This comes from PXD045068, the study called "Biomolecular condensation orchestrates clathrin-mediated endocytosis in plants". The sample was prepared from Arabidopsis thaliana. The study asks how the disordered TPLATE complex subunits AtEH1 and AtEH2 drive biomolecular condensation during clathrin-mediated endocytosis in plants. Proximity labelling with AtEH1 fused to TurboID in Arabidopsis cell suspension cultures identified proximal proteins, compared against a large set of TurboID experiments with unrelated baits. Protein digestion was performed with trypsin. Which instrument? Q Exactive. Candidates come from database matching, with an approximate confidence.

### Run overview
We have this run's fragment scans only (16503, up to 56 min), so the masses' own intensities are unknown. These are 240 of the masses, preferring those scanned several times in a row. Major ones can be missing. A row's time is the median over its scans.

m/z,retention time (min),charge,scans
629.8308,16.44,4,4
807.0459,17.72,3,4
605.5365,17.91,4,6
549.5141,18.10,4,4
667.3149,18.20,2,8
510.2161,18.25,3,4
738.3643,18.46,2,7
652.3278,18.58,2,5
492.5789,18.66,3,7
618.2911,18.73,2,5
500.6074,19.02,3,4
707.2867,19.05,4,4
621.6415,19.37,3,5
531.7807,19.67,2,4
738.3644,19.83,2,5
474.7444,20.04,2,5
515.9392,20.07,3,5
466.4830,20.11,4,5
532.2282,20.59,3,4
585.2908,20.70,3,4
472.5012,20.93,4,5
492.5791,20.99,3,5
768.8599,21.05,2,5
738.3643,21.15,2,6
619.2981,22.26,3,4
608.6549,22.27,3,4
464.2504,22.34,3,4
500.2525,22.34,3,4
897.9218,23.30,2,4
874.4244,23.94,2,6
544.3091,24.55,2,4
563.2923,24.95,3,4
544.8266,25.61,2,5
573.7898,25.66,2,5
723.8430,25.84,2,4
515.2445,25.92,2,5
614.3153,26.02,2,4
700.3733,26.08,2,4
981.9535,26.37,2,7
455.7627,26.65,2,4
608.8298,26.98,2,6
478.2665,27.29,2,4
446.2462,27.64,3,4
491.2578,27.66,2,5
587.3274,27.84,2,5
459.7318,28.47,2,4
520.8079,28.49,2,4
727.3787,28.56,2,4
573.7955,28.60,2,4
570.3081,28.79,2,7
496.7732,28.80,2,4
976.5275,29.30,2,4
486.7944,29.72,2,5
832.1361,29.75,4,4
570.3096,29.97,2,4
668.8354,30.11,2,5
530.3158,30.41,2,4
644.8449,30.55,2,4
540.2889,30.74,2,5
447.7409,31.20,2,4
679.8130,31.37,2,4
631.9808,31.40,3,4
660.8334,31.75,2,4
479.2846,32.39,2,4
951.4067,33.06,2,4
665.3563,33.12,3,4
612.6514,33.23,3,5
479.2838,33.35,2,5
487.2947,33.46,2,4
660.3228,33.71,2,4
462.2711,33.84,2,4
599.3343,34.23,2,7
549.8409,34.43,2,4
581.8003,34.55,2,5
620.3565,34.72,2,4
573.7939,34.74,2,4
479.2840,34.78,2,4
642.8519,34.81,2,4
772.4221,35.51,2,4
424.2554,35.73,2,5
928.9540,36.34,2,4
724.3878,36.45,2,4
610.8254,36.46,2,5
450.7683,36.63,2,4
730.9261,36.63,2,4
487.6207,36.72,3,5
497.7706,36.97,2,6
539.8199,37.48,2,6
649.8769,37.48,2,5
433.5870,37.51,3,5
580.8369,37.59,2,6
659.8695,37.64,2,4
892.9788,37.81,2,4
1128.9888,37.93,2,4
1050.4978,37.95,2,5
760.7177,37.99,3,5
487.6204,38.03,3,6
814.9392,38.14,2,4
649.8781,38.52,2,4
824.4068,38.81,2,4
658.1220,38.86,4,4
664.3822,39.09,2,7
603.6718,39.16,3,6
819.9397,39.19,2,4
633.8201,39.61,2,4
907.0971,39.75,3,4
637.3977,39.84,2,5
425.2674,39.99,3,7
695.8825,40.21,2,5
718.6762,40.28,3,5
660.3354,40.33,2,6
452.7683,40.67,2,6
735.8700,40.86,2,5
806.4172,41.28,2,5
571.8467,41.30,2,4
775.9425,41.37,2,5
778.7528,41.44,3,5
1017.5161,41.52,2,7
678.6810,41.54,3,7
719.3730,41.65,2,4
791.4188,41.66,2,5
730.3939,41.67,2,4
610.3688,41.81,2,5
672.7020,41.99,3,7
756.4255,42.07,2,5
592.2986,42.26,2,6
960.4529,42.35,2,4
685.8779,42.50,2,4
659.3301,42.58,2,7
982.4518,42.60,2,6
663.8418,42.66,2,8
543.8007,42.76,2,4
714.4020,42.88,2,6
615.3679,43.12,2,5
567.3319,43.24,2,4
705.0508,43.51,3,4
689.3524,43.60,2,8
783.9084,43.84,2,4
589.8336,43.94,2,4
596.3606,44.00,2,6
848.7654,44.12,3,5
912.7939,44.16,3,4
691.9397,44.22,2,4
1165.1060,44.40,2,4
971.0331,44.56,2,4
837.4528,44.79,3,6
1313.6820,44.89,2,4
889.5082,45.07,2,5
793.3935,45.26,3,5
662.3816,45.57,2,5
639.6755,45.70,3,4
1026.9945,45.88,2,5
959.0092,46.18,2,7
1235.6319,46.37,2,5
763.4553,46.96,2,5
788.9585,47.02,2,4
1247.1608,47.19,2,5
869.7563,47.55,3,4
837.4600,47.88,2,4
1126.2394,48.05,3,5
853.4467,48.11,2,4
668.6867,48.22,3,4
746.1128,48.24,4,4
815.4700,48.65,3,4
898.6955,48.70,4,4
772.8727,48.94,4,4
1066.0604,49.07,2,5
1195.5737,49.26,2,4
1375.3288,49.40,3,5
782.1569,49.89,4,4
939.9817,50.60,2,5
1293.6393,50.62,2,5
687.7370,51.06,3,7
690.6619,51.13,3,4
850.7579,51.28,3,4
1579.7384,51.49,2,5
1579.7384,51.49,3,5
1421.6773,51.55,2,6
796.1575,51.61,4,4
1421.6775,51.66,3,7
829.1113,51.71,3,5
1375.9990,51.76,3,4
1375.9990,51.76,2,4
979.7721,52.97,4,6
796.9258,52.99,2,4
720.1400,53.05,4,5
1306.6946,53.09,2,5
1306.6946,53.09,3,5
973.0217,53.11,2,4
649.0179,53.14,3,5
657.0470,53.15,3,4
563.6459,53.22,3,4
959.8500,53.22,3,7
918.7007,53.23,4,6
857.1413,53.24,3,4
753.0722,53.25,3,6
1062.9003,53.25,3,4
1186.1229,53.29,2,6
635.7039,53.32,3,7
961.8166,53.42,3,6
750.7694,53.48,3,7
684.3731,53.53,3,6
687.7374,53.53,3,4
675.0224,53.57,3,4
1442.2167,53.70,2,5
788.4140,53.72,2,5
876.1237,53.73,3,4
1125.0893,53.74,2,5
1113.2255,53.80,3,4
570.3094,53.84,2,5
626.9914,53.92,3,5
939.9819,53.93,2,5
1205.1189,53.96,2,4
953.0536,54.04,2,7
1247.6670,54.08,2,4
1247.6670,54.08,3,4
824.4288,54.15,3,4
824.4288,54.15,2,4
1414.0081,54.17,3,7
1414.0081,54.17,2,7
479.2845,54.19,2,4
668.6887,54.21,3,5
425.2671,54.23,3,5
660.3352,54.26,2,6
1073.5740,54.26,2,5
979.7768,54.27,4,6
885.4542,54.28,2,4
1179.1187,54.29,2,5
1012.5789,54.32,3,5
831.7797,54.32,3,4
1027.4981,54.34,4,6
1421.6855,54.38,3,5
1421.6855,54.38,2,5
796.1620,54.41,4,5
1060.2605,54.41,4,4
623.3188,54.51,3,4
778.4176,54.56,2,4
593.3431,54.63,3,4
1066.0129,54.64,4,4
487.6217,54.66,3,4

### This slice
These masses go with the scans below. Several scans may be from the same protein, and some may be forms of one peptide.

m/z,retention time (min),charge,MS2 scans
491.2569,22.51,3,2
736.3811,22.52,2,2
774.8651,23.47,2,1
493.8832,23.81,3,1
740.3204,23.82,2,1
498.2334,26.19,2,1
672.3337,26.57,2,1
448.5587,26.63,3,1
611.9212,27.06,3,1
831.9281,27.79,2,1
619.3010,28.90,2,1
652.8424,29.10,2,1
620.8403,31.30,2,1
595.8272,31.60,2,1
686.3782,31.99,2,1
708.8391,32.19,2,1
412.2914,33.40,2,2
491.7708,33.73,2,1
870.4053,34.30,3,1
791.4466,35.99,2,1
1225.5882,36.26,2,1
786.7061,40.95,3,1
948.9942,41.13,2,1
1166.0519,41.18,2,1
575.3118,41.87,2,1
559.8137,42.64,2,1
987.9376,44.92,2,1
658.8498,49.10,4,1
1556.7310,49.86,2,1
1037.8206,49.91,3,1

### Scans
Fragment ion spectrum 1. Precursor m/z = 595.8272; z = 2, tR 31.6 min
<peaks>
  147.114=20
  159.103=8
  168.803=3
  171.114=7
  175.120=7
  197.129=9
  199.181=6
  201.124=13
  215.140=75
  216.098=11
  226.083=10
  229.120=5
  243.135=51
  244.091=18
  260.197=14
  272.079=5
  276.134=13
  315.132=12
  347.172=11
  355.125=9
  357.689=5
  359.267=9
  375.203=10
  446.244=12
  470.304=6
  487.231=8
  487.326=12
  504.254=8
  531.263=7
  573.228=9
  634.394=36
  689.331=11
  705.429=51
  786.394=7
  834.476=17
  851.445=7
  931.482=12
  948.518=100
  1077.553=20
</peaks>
Proposed peptide: LENEAFQVLK - probable, 90%
From: Putative transcription elongation factor SPT5 homolog 1 (At4g08350, Q9STN3)
Assigned peaks: 948.518: y8 | 215.140: a2 | 705.429: y6 | 243.135: b2 | 634.394: y5 | 147.114: y1 | 1077.553: y9 | 244.091: internal EN | 834.476: y7 | 260.197: y2 | 276.134: internal FQ | 446.244: internal AFQV | 487.326: y4 | 931.482: y8-NH3 | 315.132: internal NEA | 347.172: internal AFQ | 216.098: internal EN-CO | 375.203: internal FQV | 226.083: internal EN-H2O | 359.267: y3 | 470.304: y4-NH3

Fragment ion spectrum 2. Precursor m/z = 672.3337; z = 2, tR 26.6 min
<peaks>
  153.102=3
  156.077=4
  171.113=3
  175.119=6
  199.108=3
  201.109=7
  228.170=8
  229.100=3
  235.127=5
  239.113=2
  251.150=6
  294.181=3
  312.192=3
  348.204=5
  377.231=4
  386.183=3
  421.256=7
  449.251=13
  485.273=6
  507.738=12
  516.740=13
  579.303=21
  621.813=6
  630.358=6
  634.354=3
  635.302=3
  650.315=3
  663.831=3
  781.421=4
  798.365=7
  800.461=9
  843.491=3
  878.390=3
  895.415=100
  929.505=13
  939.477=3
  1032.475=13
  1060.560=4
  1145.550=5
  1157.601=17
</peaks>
Proposed peptide: TPLHPYMTPMR - secure, 99%
From: Putative transcription elongation factor SPT5 homolog 1 (At4g08350, Q9STN3)
Assigned peaks: 895.415: y7 | 1032.475: y8 | 449.251: b4 | 516.740: y8^2 | 507.738: y8-H2O^2 | 421.256: a4 | 798.365: y6 | 621.813: y10^2 | 251.150: internal LH | 175.119: y1 | 348.204: internal PLH | 1145.550: y9 | 199.108: b2 | 294.181: b3-H2O | 386.183: y3-NH3 | 635.302: y5 | 229.100: internal PM | 312.192: b3 | 878.390: y7-NH3 | 171.113: a2
Likely co-fragmented peptide: GKPMEGIVEQVR (2+), giving 630.358: y5 | 800.461: y7 | 929.505: y8 | 1157.601: y10

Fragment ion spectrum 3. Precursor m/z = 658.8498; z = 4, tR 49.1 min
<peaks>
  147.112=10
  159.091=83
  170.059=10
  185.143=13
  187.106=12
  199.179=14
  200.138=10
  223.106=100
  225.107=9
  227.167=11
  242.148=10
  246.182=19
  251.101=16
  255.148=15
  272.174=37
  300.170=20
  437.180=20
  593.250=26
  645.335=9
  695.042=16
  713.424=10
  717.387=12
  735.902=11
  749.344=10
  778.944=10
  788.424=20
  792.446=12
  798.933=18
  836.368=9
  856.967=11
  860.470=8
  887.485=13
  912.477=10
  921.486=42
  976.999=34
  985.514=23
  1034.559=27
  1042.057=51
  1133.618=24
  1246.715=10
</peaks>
Proposed peptide: SYWLLQEELSHIVFVHYLEVK - secure, 99%
From: Calmodulin-binding transcription activator 3 (CAMTA3, Q8GSA7)
Assigned peaks: 223.106: a2 | 159.091: imm(W) | 1042.057: y17^2 | 921.486: y15^2 | 272.174: internal WL-CO | 976.999: y16-NH3^2 | 1034.559: y8 | 1133.618: y9 | 985.514: y16^2 | 788.424: y6 | 437.180: b3 | 300.170: internal WL | 246.182: y2 | 251.101: b2 | 695.042: y17^3 | 887.485: y7 | 792.446: y13^2 | 856.967: y14^2 | 735.902: y12^2 | 1246.715: y10 | 242.148: internal LQ | 147.112: y1 | 912.477: y15-H2O^2 | 645.335: b5-H2O

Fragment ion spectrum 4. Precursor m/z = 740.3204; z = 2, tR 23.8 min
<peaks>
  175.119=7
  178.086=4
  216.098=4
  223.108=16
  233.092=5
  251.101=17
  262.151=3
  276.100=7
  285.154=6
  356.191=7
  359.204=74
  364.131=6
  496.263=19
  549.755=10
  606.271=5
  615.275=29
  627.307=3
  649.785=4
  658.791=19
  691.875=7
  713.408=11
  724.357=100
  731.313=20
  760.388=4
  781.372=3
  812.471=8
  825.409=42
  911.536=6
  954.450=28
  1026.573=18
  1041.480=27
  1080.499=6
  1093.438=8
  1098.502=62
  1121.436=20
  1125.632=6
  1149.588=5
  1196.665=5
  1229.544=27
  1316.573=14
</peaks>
Proposed peptide: YSMGSETPMHPSR - secure, 99%
From: Putative transcription elongation factor SPT5 homolog 1 (At4g08350, Q9STN3)
Assigned peaks: 724.357: y6 | 359.204: y3 | 1098.502: y10 | 825.409: y7 | 615.275: y11^2 | 954.450: y8 | 1041.480: y9 | 1229.544: y11 | 731.313: prec-H2O^2 | 1121.436: b10 | 658.791: y12^2 | 496.263: y4 | 251.101: b2 | 223.108: a2 | 1316.573: y12 | 549.755: y10^2 | 175.119: y1 | 276.100: internal SMG | 364.131: b3-H2O | 1080.499: y10-H2O | 606.271: y11-H2O^2 | 233.092: b2-H2O | 649.785: y12-H2O^2 | 627.307: y5 | 262.151: y2

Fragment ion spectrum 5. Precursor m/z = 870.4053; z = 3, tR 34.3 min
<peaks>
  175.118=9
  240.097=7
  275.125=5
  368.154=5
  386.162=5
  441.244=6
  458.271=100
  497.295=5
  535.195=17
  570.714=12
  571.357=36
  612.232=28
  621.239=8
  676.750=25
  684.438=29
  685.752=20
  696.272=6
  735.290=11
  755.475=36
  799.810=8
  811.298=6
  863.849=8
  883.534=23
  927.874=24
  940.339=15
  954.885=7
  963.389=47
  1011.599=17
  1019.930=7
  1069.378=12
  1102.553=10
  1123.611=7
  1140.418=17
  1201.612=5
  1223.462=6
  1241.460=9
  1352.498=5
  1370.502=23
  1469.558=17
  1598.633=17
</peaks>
Proposed peptide: HHEEYDEEATEVEQQALLPSVR - secure, 99%
From: Putative transcription elongation factor SPT5 homolog 1 (At4g08350, Q9STN3)
Assigned peaks: 458.271: y4 | 963.389: b16^2 | 755.475: y7 | 571.357: y5 | 684.438: y6 | 612.232: b10-H2O^2 | 676.750: b11-H2O^2 | 927.874: b15^2 | 883.534: y8 | 1370.502: b11 | 685.752: b11^2 | 1011.599: y9 | 1140.418: b9 | 1469.558: b12 | 1598.633: b13 | 535.195: b8^2 | 940.339: b7 | 570.714: b9^2 | 1069.378: b8 | 735.290: b12^2 | 1241.460: b10 | 175.118: y1 | 621.239: b10^2 | 863.849: b14^2 | 799.810: b13^2 | 1019.930: b17^2 | 954.885: b16-NH3^2 | 1123.611: y10-NH3 | 811.298: b6 | 441.244: y4-NH3 | 696.272: b5 | 1223.462: b10-H2O | 275.125: b2 | 497.295: y9-H2O^2 | 1352.498: b11-H2O

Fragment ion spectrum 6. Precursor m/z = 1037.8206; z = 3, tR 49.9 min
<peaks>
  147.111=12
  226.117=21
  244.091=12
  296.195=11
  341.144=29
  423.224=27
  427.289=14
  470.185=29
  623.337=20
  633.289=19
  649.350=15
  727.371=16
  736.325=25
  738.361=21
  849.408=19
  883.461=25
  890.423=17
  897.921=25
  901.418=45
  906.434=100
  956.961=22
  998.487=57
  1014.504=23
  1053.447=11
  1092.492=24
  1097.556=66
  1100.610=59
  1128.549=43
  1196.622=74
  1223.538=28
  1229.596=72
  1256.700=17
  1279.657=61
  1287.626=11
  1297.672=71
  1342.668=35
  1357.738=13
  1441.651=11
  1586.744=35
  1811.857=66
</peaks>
Proposed peptide: ISLLLFENDDQLDQMLMNEISQENMK - uncertain, 60%
From: Calmodulin-binding transcription activator 3 (CAMTA3, Q8GSA7), if the peptide is right
Assigned peaks: 1223.538: y10 | 736.325: y6 | 1092.492: y9 | 849.408: y7 | 427.289: b4 | 147.111: y1 | 296.195: b3-H2O

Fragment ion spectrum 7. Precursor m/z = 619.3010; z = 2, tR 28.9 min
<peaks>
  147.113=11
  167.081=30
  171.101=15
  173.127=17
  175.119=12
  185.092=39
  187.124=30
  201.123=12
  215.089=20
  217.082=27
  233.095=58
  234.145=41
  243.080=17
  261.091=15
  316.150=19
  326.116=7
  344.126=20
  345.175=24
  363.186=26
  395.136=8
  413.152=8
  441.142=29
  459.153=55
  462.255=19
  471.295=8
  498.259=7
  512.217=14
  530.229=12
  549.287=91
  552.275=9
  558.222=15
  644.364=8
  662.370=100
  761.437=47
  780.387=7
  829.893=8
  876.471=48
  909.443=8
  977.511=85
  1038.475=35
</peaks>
Proposed peptide: EMTDVLSVESK - secure, 99%
From: Putative transcription elongation factor SPT5 homolog 1 (At4g08350, Q9STN3)
Assigned peaks: 662.370: y6 | 549.287: y5 | 977.511: y9 | 233.095: a2 | 459.153: b4-H2O | 876.471: y8 | 761.437: y7 | 234.145: y2 | 217.082: internal TD | 363.186: y3 | 345.175: y3-H2O | 344.126: b3-H2O | 316.150: internal TDV | 462.255: y4 | 173.127: internal LS-CO | 243.080: b2-H2O | 558.222: b5-H2O | 261.091: b2 | 201.123: internal LS | 147.113: y1 | 644.364: y6-H2O

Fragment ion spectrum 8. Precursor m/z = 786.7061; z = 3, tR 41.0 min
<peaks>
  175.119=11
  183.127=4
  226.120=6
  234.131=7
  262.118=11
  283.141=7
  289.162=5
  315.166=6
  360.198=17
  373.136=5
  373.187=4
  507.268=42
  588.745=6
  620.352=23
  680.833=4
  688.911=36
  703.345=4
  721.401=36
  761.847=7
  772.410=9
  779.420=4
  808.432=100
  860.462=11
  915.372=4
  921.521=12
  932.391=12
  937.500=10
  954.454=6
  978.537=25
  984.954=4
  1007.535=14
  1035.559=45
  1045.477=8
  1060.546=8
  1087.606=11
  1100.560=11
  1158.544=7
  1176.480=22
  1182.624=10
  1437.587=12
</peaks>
Proposed peptide: FNKPSEN(+0.98)GEGDFGGLSTLFANR - probable, 90%
From: Putative transcription elongation factor SPT5 homolog 1 (At4g08350, Q9STN3)
Assigned peaks: 808.432: y7 | 1035.559: y10 | 507.268: y4 | 721.401: y6 | 978.537: y9 | 620.352: y5 | 1176.480: b11 | 360.198: y3 | 1437.587: b14 | 921.521: y8 | 262.118: b2 | 175.119: y1 | 1182.624: y11 | 588.745: b11^2 | 315.166: internal GGLS | 289.162: y2 | 984.954: y19^2 | 703.345: b6 | 373.187: b3-NH3

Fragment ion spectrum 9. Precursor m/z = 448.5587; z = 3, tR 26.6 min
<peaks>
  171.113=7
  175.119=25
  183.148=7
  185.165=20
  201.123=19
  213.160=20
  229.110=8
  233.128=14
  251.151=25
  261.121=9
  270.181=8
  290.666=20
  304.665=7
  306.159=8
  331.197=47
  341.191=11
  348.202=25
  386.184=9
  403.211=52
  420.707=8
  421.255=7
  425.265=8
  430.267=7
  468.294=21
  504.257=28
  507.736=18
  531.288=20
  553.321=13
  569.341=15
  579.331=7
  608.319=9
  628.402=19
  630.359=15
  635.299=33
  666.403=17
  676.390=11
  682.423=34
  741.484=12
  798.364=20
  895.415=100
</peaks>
The same neutral mass as scan 2, at another charge and at about the same time. Recurring here: scan 2's y1, y5, y6 and y7.
Proposed peptide: TPLHPYMTPMR - secure, 99%
From: Putative transcription elongation factor SPT5 homolog 1 (At4g08350, Q9STN3)
Assigned peaks: 895.415: y7 | 403.211: y3 | 635.299: y5 | 504.257: y4 | 348.202: internal PLH | 251.151: internal LH | 175.119: y1 | 798.364: y6 | 507.736: y8-H2O^2 | 233.128: internal PY-CO | 386.184: y3-NH3 | 261.121: internal PY | 608.319: internal PLHPY | 306.159: y2 | 420.707: b7^2 | 171.113: a2

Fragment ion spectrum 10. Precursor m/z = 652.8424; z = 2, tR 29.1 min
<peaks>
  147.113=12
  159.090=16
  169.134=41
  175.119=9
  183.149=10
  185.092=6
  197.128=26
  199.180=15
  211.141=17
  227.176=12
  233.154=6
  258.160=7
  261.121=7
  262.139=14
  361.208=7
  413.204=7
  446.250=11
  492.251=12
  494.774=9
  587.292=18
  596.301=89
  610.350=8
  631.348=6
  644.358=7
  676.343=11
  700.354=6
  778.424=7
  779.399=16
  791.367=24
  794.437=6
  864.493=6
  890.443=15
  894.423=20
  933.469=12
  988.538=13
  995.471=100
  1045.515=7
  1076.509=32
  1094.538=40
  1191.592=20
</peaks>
Proposed peptide: IPVTDSSIMVDK - secure, 99%
From: Calmodulin-binding transcription activator 3 (CAMTA3, Q8GSA7)
Assigned peaks: 995.471: y9 | 596.301: y11^2 | 169.134: internal PV-CO | 1094.538: y10 | 197.128: internal PV | 1191.592: y11 | 894.423: y8 | 587.292: y11-H2O^2 | 211.141: b2 | 779.399: y7 | 262.139: y2 | 147.113: y1 | 492.251: y4 | 183.149: a2 | 361.208: y3 | 413.204: internal PVTD | 700.354: b7

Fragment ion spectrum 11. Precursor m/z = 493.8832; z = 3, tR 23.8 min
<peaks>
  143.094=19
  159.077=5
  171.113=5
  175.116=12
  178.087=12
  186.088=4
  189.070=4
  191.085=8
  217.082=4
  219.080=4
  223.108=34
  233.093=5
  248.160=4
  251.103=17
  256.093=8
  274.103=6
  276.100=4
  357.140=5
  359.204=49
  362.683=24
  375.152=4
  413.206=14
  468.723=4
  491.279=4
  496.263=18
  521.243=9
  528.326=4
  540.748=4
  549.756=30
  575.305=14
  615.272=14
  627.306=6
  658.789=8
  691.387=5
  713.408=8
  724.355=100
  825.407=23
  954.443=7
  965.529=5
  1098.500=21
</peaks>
Same neutral mass as scan 4, at another charge and at about the same time. Recurring here: scan 4's y5, y6, y7, y8, y10, y10^2, y11^2 and y12^2.
Proposed peptide: YSMGSETPMHPSR - secure, 99%
From: Putative transcription elongation factor SPT5 homolog 1 (At4g08350, Q9STN3)
Assigned peaks: 724.355: y6 | 359.204: y3 | 223.108: a2 | 549.756: y10^2 | 362.683: y6^2 | 825.407: y7 | 1098.500: y10 | 496.263: y4 | 251.103: b2 | 413.206: y7^2 | 615.272: y11^2 | 175.116: y1 | 521.243: y9^2 | 191.085: internal SM-CO | 658.789: y12^2 | 256.093: internal GSE-H2O | 954.443: y8 | 274.103: internal GSE | 627.306: y5 | 233.093: b2-H2O | 375.152: internal GSET | 189.070: internal MG | 468.723: y8-H2O^2 | 540.748: y10-H2O^2 | 217.082: internal SE | 276.100: internal SMG | 219.080: internal SM

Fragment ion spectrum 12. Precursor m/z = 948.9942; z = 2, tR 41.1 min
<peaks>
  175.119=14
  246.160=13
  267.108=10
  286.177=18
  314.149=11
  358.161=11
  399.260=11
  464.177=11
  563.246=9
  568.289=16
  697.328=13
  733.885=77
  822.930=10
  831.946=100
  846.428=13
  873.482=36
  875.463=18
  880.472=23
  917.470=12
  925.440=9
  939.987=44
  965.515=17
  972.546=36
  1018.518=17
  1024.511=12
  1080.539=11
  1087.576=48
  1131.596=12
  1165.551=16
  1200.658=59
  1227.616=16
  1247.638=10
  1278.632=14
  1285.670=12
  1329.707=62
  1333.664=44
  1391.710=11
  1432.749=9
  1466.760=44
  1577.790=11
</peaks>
Proposed peptide: FSPVHELDVGQILSEAR - secure, 99%
From: Calmodulin-binding transcription activator 3 (CAMTA3, Q8GSA7)
Assigned peaks: 831.946: y15^2 | 733.885: y13^2 | 1329.707: y12 | 1200.658: y11 | 1087.576: y10 | 939.987: prec-H2O^2 | 1466.760: y13 | 873.482: y8 | 972.546: y9 | 875.463: y16^2 | 568.289: b5 | 175.119: y1 | 697.328: b6 | 246.160: y2 | 1024.511: b9 | 358.161: internal ELD | 314.149: b3-H2O | 267.108: internal HE | 925.440: b8

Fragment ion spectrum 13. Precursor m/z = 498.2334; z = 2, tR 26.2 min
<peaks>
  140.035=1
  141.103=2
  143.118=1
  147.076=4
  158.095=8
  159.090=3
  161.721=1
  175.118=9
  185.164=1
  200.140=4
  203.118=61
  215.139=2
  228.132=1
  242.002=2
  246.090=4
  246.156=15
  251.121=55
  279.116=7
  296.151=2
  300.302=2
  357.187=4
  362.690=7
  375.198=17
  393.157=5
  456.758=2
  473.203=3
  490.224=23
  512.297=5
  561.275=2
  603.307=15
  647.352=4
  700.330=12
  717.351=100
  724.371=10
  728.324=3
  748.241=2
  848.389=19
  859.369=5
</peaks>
Proposed peptide: FMNIDEAR - secure, 99%
From: Putative transcription elongation factor SPT5 homolog 1 (At4g08350, Q9STN3) (or a close relative)
Assigned peaks: 717.351: y6 | 251.121: a2 | 490.224: y4 | 848.389: y7 | 375.198: y3 | 603.307: y5 | 246.156: y2 | 700.330: y6-NH3 | 175.118: y1 | 279.116: b2 | 393.157: b3 | 200.140: internal NI-CO | 357.187: y3-H2O | 246.090: internal MN | 473.203: y4-NH3 | 228.132: internal NI

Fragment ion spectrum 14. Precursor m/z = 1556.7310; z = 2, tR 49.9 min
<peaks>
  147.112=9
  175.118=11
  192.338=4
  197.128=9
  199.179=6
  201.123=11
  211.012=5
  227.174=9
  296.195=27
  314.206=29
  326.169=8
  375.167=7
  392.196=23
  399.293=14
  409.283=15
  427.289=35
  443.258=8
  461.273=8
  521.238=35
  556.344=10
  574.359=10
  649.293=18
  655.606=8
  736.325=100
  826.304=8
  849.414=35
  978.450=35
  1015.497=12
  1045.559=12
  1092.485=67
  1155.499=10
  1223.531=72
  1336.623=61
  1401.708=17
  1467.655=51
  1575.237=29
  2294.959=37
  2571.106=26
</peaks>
Proposed peptide: ISLLLFENDDQLDQMLMNEISQENMK as its M+1 isotope - favoured, 65%; alternatively ISLLLFENDDQLDQ(+0.98)MLMNEISQENMK - outside chance, 15%; alternatively ISLLLFENDDQ(+0.98)LDQMLMNEISQENMK - outside chance, 10%; alternatively ISLLLFEN(+0.98)DDQLDQMLMNEISQENMK - outside chance, 5%
From: Calmodulin-binding transcription activator 3 (CAMTA3, Q8GSA7)
Assigned peaks (first sequence): 736.325: y6 | 1223.531: y10 | 1092.485: y9 | 1336.623: y11 | 1467.655: y12 | 427.289: b4 | 849.414: y7 | 521.238: y4 | 978.450: y8 | 314.206: b3 | 296.195: b3-H2O | 392.196: y3 | 649.293: y5 | 1401.708: b12 | 409.283: b4-H2O | 399.293: a4 | 1045.559: b9 | 201.123: b2 | 147.112: y1 | 227.174: internal LL | 375.167: y3-NH3 | 199.179: internal LL-CO

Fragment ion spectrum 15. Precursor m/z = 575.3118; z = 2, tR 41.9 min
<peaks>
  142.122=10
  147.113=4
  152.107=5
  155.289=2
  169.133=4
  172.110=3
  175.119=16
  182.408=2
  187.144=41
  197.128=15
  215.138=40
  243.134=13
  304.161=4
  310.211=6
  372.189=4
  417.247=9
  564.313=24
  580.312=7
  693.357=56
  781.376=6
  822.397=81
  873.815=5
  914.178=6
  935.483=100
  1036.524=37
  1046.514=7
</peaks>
Proposed peptide: LTLEEFLER - secure, 99%
From: Indole-3-acetaldehyde oxidase (AAO2, Q7G192)
Assigned peaks: 935.483: y7 | 822.397: y6 | 693.357: y5 | 187.144: a2 | 215.138: b2 | 1036.524: y8 | 564.313: y4 | 175.119: y1 | 197.128: b2-H2O | 243.134: internal LE | 417.247: y3 | 310.211: b3-H2O | 304.161: y2

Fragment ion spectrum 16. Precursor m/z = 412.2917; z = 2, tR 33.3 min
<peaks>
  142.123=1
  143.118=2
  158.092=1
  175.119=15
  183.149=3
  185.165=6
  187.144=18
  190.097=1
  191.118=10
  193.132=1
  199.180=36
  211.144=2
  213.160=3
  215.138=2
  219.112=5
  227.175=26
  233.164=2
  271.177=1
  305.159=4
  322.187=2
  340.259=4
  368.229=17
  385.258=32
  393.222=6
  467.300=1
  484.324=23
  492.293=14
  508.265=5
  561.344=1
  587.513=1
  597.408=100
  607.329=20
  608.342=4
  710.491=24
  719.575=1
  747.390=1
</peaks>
Proposed peptide: ILLVPIR - secure, 99%
From: Putative transcription elongation factor SPT5 homolog 1 (At4g08350, Q9STN3)
Assigned peaks: 597.408: y5 | 199.180: a2 | 385.258: y3 | 227.175: b2 | 710.491: y6 | 484.324: y4 | 368.229: y3-NH3 | 175.119: y1 | 185.165: internal LV-CO | 340.259: b3 | 183.149: internal PI-CO | 213.160: internal LV | 211.144: internal PI | 467.300: y4-NH3 | 271.177: y2-NH3 | 158.092: y1-NH3

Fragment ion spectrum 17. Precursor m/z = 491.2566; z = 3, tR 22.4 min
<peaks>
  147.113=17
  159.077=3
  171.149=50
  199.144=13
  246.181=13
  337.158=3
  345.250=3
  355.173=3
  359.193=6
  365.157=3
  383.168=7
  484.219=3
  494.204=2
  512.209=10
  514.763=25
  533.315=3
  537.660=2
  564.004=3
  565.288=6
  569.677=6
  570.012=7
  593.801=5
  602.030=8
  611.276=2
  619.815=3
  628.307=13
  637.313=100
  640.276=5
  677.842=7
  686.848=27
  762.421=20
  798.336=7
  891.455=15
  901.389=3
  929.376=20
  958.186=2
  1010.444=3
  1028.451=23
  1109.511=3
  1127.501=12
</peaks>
Proposed peptide: VVSGTHEGATGMVVK - secure, 99%
From: Putative transcription elongation factor SPT5 homolog 1 (At4g08350, Q9STN3)
Assigned peaks: 637.313: y13^2 | 171.149: a2 | 686.848: y14^2 | 514.763: y10^2 | 762.421: y8 | 147.113: y1 | 891.455: y9 | 246.181: y2 | 199.144: b2 | 628.307: y13-H2O^2 | 677.842: y14-H2O^2 | 383.168: internal SGTH | 565.288: y11^2 | 593.801: y12^2 | 533.315: y5 | 1109.511: b12-H2O | 345.250: y3 | 159.077: internal GT

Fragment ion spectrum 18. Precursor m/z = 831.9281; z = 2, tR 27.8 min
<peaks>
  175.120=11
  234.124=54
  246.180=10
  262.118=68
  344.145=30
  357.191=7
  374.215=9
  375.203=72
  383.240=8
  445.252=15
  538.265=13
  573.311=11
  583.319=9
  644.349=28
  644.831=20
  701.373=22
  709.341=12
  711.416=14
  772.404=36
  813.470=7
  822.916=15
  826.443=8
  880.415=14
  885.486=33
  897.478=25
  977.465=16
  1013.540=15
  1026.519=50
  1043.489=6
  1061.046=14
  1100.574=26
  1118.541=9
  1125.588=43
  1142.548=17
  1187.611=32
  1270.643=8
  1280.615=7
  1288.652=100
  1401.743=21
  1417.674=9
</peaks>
Proposed peptide: NFIYVEADKEAHVK - secure, 99%
From: Putative transcription elongation factor SPT5 homolog 1 (At4g08350, Q9STN3)
Assigned peaks: 1288.652: y11 | 375.203: b3 | 262.118: b2 | 234.124: a2 | 1026.519: y9 | 1125.588: y10 | 897.478: y8 | 701.373: y12^2 | 1401.743: y12 | 644.831: y11^2 | 822.916: prec-H2O^2 | 711.416: y6 | 538.265: b4 | 709.341: b12^2 | 246.180: y2 | 1417.674: b12 | 583.319: y5 | 826.443: y7 | 383.240: y3 | 1270.643: y11-H2O | 357.191: b3-H2O | 1280.615: b11

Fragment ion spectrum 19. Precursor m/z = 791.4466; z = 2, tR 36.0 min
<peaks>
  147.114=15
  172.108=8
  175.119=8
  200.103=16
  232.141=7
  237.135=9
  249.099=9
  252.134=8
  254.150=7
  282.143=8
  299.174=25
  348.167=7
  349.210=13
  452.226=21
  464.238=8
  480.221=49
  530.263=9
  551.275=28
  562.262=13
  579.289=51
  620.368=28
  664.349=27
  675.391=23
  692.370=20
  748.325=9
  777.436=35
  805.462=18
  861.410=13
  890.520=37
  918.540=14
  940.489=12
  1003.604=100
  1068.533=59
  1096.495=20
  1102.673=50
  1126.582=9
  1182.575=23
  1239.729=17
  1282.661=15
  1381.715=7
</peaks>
Proposed peptide: VDQHVLIILSDTTK - secure, 99%
From: Putative transcription elongation factor SPT5 homolog 1 (At4g08350, Q9STN3)
Assigned peaks: 1003.604: y9 | 579.289: b5 | 1102.673: y10 | 480.221: b4 | 890.520: y8 | 777.436: y7 | 551.275: y5 | 620.368: y11^2 | 664.349: y6 | 675.391: y12-H2O^2 | 452.226: a4 | 692.370: b6 | 805.462: b7 | 1239.729: y11 | 147.114: y1 | 918.540: b8 | 562.262: b5-NH3 | 349.210: y3 | 237.135: internal HV | 464.238: y4

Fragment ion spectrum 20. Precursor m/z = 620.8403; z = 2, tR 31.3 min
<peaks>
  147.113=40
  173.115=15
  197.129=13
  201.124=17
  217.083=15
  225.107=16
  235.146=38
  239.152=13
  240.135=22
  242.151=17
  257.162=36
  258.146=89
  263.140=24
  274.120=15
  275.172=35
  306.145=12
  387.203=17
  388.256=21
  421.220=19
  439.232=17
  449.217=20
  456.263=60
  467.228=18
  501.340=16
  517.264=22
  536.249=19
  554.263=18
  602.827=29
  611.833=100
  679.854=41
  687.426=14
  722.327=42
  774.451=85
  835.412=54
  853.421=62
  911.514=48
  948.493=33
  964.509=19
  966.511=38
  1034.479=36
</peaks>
Proposed peptide: ESLHSWLLQK - secure, 99%
From: Calmodulin-binding transcription activator 3 (CAMTA3, Q8GSA7)
Assigned peaks: 611.833: prec-H2O^2 | 258.146: y2-NH3 | 774.451: y6 | 853.421: b7 | 456.263: y7^2 | 835.412: b7-H2O | 911.514: y7 | 722.327: b6-H2O | 147.113: y1 | 966.511: b8 | 257.162: y2-H2O | 275.172: y2 | 948.493: b8-H2O | 388.256: y3 | 449.217: b4-H2O | 536.249: b5-H2O | 554.263: b5 | 467.228: b4 | 439.232: a4 | 201.124: internal SL | 387.203: internal SWL | 242.151: internal LQ | 501.340: y4 | 217.083: b2 | 274.120: internal SW | 687.426: y5

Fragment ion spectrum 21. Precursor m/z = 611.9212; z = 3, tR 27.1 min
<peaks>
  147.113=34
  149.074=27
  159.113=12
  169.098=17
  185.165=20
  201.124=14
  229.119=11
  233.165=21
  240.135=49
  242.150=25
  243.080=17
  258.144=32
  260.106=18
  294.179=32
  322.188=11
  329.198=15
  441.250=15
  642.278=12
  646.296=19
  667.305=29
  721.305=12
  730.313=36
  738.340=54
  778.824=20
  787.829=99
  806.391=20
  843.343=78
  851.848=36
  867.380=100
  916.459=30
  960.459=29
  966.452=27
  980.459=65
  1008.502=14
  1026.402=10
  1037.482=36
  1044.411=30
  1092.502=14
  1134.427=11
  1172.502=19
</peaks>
Proposed peptide: MQDGTEKEEDDDFFK - secure, 99%
From: Calmodulin-binding transcription activator 3 (CAMTA3, Q8GSA7)
Assigned peaks: 787.829: y13^2 | 843.343: y14-NH3^2 | 730.313: y12^2 | 851.848: y14^2 | 147.113: y1 | 294.179: y2 | 1044.411: y8 | 778.824: y13-H2O^2 | 1172.502: y9 | 260.106: b2 | 243.080: b2-NH3 | 441.250: y3 | 721.305: y12-H2O^2 | 642.278: y10-H2O^2 | 1026.402: y8-H2O
Likely co-fragmented peptide: VSAVEASEEFR (2+), giving 258.144: b3 | 322.188: y2 | 667.305: y5 | 738.340: y6 | 867.380: y7 | 966.452: y8 | 1037.482: y9

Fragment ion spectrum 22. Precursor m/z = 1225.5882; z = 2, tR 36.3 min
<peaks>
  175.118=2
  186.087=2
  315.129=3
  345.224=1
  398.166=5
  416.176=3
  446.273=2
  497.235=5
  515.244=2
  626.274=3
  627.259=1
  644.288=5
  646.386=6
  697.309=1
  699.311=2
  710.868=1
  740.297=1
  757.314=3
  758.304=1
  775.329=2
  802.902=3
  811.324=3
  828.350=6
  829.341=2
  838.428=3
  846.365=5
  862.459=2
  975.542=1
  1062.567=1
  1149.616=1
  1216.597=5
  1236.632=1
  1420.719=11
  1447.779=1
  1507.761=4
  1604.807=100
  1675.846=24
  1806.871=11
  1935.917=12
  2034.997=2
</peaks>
Proposed peptide: NAETVEMAPSPSSSSLTDSLTAVR - secure, 99%
From: Calmodulin-binding transcription activator 3 (CAMTA3, Q8GSA7)
Assigned peaks: 1604.807: y16 | 1675.846: y17 | 1935.917: y19 | 1420.719: y14 | 1806.871: y18 | 646.386: y6 | 828.350: b8-H2O | 497.235: b5-H2O | 644.288: b6 | 846.365: b8 | 1216.597: prec-H2O^2 | 398.166: b4-H2O | 1507.761: y15 | 626.274: b6-H2O | 416.176: b4 | 315.129: b3 | 802.902: y16^2 | 838.428: y17^2 | 757.314: b7-H2O | 829.341: b8-NH3 | 175.118: y1 | 775.329: b7 | 862.459: y8 | 186.087: b2 | 515.244: b5 | 446.273: y4 | 2034.997: y20 | 345.224: y3 | 1062.567: y10 | 627.259: b6-NH3 | 1236.632: y12 | 975.542: y9 | 710.868: y14^2 | 1149.616: y11 | 758.304: b7-NH3

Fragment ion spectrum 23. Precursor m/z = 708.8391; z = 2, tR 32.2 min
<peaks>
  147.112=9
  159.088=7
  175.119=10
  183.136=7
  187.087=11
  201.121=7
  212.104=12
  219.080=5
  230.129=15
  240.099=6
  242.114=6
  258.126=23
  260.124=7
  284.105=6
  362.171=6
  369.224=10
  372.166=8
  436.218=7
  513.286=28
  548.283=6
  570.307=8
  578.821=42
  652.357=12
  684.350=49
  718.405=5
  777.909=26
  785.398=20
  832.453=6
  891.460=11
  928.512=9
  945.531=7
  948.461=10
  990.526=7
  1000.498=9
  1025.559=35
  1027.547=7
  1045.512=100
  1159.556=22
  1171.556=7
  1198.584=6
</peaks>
Proposed peptide: AWNPYTPMSPPR - secure, 99%
From: Putative transcription elongation factor SPT5 homolog 1 (At4g08350, Q9STN3)
Assigned peaks: 1045.512: y9 | 684.350: y6 | 258.126: b2 | 1159.556: y10 | 785.398: y7 | 230.129: a2 | 212.104: internal NP | 948.461: y8 | 175.119: y1 | 369.224: y3 | 372.166: b3 | 362.171: internal PYT | 219.080: internal MS

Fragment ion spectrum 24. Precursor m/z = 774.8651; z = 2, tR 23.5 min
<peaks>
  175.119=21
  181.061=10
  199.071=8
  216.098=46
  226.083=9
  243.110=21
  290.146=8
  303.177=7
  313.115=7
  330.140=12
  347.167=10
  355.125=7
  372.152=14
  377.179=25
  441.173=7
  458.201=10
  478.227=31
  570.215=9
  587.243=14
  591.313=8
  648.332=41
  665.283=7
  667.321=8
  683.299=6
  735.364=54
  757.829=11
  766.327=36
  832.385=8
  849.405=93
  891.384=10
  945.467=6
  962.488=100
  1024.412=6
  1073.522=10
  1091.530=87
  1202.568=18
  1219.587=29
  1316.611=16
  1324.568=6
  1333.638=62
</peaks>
Proposed peptide: SQNQELNSGLTSDR - secure, 99%
From: Calmodulin-binding transcription activator 3 (CAMTA3, Q8GSA7)
Assigned peaks: 962.488: y9 | 849.405: y8 | 1091.530: y10 | 1333.638: y12 | 735.364: y7 | 216.098: b2 | 648.332: y6 | 478.227: y4 | 1219.587: y11 | 377.179: y3 | 243.110: internal QN | 175.119: y1 | 1202.568: y11-NH3 | 1316.611: y12-NH3 | 587.243: b5 | 372.152: internal NQE | 330.140: b3 | 458.201: b4 | 1073.522: y10-H2O | 570.215: b5-NH3 | 290.146: y2 | 591.313: y5 | 667.321: y12^2 | 199.071: b2-NH3 | 832.385: y8-NH3 | 441.173: b4-NH3 | 313.115: b3-NH3 | 945.467: y9-NH3 | 683.299: b6-NH3

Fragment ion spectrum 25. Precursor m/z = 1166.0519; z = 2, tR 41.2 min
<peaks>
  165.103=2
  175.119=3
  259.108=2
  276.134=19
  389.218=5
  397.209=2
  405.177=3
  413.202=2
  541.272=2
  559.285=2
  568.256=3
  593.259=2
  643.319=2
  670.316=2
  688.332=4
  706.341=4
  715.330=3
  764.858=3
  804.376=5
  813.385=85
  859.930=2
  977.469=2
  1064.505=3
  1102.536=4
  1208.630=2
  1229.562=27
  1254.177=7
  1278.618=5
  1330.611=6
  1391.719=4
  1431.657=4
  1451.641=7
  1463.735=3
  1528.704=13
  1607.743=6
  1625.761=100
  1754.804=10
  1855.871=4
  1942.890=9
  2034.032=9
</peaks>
Proposed peptide: FQISTEPPTTPSSGSVFMFDR - secure, 99%
From: Calmodulin-binding transcription activator 3 (CAMTA3, Q8GSA7)
Assigned peaks: 1625.761: y15 | 813.385: y15^2 | 1229.562: y11 | 276.134: b2 | 1528.704: y14 | 1754.804: y16 | 1942.890: y18 | 1607.743: y15-H2O | 1330.611: y12 | 389.218: b3 | 804.376: y15-H2O^2 | 1431.657: y13 | 688.332: b6-H2O | 706.341: b6 | 1102.536: b10 | 175.119: y1 | 764.858: y14^2 | 568.256: y4 | 715.330: y5 | 259.108: b2-NH3 | 397.209: internal PPTT | 559.285: b5-H2O

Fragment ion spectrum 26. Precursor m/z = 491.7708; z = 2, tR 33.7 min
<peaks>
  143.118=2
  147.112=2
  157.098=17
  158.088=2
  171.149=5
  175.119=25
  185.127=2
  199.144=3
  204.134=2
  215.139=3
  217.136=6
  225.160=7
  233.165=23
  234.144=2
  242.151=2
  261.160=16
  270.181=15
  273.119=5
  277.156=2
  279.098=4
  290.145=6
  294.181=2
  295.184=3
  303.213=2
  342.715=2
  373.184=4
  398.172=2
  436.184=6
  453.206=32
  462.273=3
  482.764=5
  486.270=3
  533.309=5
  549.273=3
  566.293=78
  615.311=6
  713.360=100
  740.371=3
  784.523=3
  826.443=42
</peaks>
Proposed peptide: GVLFIYDR - secure, 99%
From: Putative transcription elongation factor SPT5 homolog 1 (At4g08350, Q9STN3)
Assigned peaks: 713.360: y5 | 566.293: y4 | 826.443: y6 | 453.206: y3 | 175.119: y1 | 233.165: internal LF-CO | 157.098: b2 | 261.160: internal LF | 270.181: b3 | 290.145: y2 | 436.184: y3-NH3 | 273.119: y2-NH3 | 482.764: prec-H2O^2 | 279.098: internal YD | 277.156: internal IY

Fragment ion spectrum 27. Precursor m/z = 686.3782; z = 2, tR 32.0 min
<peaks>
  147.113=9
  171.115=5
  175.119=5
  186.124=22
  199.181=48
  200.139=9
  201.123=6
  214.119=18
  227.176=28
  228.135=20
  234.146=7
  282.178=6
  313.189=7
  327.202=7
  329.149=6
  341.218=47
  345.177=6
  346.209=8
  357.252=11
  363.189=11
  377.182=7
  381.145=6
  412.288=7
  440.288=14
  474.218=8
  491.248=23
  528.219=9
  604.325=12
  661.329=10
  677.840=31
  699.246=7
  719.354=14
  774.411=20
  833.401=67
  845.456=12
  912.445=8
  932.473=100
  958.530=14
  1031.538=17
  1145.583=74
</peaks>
Proposed peptide: LLNVVNDIQESK - secure, 99%
From: Calmodulin-binding transcription activator 3 (CAMTA3, Q8GSA7)
Assigned peaks: 932.473: y8 | 1145.583: y10 | 833.401: y7 | 199.181: a2 | 341.218: b3 | 227.176: b2 | 491.248: y4 | 186.124: internal NV-CO | 228.135: internal LN | 214.119: internal NV | 1031.538: y9 | 719.354: y6 | 440.288: b4 | 604.325: y5 | 363.189: y3 | 200.139: internal LN-CO | 147.113: y1 | 474.218: y4-NH3 | 234.146: y2 | 327.202: internal LNV | 313.189: internal NVV | 329.149: internal VND | 345.177: y3-H2O

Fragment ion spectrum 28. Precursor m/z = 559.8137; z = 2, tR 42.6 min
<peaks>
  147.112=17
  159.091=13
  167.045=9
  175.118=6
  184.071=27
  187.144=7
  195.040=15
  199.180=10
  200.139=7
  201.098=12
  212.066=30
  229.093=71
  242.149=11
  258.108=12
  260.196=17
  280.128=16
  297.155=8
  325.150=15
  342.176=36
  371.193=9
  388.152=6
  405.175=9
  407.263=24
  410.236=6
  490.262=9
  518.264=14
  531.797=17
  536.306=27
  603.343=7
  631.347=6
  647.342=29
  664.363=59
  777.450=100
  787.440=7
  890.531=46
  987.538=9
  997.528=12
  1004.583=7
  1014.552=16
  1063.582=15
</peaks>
Proposed peptide: NNLLQEFLK - secure, 99%
From: Calmodulin-binding transcription activator 3 (CAMTA3, Q8GSA7)
Assigned peaks: 777.450: y6 | 229.093: b2 | 664.363: y5 | 890.531: y7 | 342.176: b3 | 212.066: b2-NH3 | 647.342: y5-NH3 | 536.306: y4 | 407.263: y3 | 260.196: y2 | 147.112: y1 | 325.150: b3-NH3 | 258.108: internal QE | 201.098: a2 | 242.149: internal LQ | 987.538: y8-NH3 | 371.193: internal LQE | 405.175: internal QEF | 1004.583: y8

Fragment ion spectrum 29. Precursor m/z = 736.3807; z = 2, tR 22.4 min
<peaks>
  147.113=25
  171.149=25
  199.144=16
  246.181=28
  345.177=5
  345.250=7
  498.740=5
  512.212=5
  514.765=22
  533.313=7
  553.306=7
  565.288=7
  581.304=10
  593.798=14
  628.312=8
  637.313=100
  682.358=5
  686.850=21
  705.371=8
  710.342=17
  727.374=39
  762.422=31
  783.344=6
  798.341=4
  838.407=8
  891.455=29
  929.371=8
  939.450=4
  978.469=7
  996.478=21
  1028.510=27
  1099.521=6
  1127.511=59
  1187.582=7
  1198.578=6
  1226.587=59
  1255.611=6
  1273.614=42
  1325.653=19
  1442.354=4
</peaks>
Same neutral mass as scan 17, at another charge and at about the same time. Shared peaks include scan 17's y5, y8, y9, y10^2, y11^2, y12^2, y13^2 and y14^2.
Proposed peptide: VVSGTHEGATGMVVK - secure, 99%
From: Putative transcription elongation factor SPT5 homolog 1 (At4g08350, Q9STN3)
Assigned peaks: 637.313: y13^2 | 1127.511: b12 | 1226.587: b13 | 1273.614: y13 | 727.374: prec-H2O^2 | 762.422: y8 | 891.455: y9 | 246.181: y2 | 1028.510: y10 | 147.113: y1 | 171.149: a2 | 514.765: y10^2 | 686.850: y14^2 | 996.478: b11 | 1325.653: b14 | 710.342: b7 | 199.144: b2 | 593.798: y12^2 | 581.304: b6 | 628.312: y13-H2O^2 | 838.407: b9 | 553.306: a6 | 345.250: y3 | 565.288: y11^2 | 978.469: b11-H2O | 533.313: y5 | 1255.611: y13-H2O | 1099.521: a12 | 345.177: internal VSGT | 498.740: b11^2 | 939.450: b10

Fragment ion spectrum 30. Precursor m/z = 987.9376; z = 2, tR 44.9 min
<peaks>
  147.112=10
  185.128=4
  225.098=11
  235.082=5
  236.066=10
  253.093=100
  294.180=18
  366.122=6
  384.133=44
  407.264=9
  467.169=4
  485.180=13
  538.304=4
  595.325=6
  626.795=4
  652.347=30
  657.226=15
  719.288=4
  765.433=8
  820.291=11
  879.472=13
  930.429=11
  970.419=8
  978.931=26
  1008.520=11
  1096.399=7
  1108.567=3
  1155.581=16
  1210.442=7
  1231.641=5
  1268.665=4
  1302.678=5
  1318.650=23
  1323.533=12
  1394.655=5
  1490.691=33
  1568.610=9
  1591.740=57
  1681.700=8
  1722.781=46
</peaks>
Proposed peptide: DHMTGDYFENIGGMLFK - secure, 99%
From: Putative transcription elongation factor SPT5 homolog 1 (At4g08350, Q9STN3)
Assigned peaks: 253.093: b2 | 1591.740: y14 | 1722.781: y15 | 384.133: b3 | 1490.691: y13 | 652.347: y6 | 978.931: prec-H2O^2 | 1318.650: y11 | 294.180: y2 | 1155.581: y10 | 657.226: b6 | 485.180: b4 | 879.472: y8 | 1323.533: b11 | 1008.520: y9 | 225.098: a2 | 930.429: y16^2 | 820.291: b7 | 147.112: y1 | 1568.610: b14 | 407.264: y3 | 765.433: y7 | 1681.700: b15 | 1096.399: b9 | 1210.442: b10 | 366.122: b3-H2O | 595.325: y5 | 235.082: b2-H2O | 719.288: b13^2 | 538.304: y4 | 467.169: b4-H2O

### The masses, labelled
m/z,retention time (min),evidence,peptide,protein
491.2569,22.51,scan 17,VVSGTHEGATGMVVK,At4g08350
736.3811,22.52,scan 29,VVSGTHEGATGMVVK,At4g08350
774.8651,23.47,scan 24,SQNQELNSGLTSDR,CAMTA3
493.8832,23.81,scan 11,YSMGSETPMHPSR,At4g08350
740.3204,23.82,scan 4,YSMGSETPMHPSR,At4g08350
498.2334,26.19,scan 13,FMNIDEAR,At4g08350 (or a close relative)
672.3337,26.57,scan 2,TPLHPYMTPMR,At4g08350
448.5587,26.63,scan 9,TPLHPYMTPMR,At4g08350
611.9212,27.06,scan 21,MQDGTEKEEDDDFFK,CAMTA3
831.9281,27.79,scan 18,NFIYVEADKEAHVK,At4g08350
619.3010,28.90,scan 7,EMTDVLSVESK,At4g08350
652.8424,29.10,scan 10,IPVTDSSIMVDK,CAMTA3
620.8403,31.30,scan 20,ESLHSWLLQK,CAMTA3
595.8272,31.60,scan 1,LENEAFQVLK,At4g08350
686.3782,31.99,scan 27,LLNVVNDIQESK,CAMTA3
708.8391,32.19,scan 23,AWNPYTPMSPPR,At4g08350
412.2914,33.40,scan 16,ILLVPIR,At4g08350
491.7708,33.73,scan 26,GVLFIYDR,At4g08350
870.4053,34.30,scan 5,HHEEYDEEATEVEQQALLPSVR,At4g08350
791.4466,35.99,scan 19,VDQHVLIILSDTTK,At4g08350
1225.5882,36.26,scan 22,NAETVEMAPSPSSSSLTDSLTAVR,CAMTA3
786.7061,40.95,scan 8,FNKPSEN(+0.98)GEGDFGGLSTLFANR,At4g08350
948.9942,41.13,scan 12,FSPVHELDVGQILSEAR,CAMTA3
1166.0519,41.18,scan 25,FQISTEPPTTPSSGSVFMFDR,CAMTA3
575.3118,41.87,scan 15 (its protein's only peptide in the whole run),LTLEEFLER,AAO2 (rests on one peptide)
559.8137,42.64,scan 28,NNLLQEFLK,CAMTA3
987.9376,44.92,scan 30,DHMTGDYFENIGGMLFK,At4g08350
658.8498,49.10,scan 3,SYWLLQEELSHIVFVHYLEVK,CAMTA3
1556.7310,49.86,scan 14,ISLLLFENDDQLDQMLMNEISQENMK as its M+1 isotope (uncertain),CAMTA3
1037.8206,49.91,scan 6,ISLLLFENDDQLDQMLMNEISQENMK (uncertain),"CAMTA3, if the peptide is right"

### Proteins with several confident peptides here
- Scans 1, 2, 4, 5, 7, 8, 9, 11, 13, 16, 17, 18, 19, 23, 26, 29 and 30: 14 peptides of Putative transcription elongation factor SPT5 homolog 1 (At4g08350, Q9STN3). These scans cover residues 159-180, 225-238, 253-270, 338-345, 356-372, 400-421, 486-514, 559-568, 628-635, 772-795 and 814-825 of its 1041 residues. 1 of the peptides could also come from a close relative.
- Scans 3, 10, 12, 14, 20, 21, 22, 24, 25, 27 and 28: 11 peptides of Calmodulin-binding transcription activator 3 (CAMTA3, Q8GSA7). These scans cover residues 7-23, 42-62, 116-136, 255-266, 338-351, 603-647, 771-794, 931-945 and 978-989 of its 1032 residues. Scan 6 may belong here too.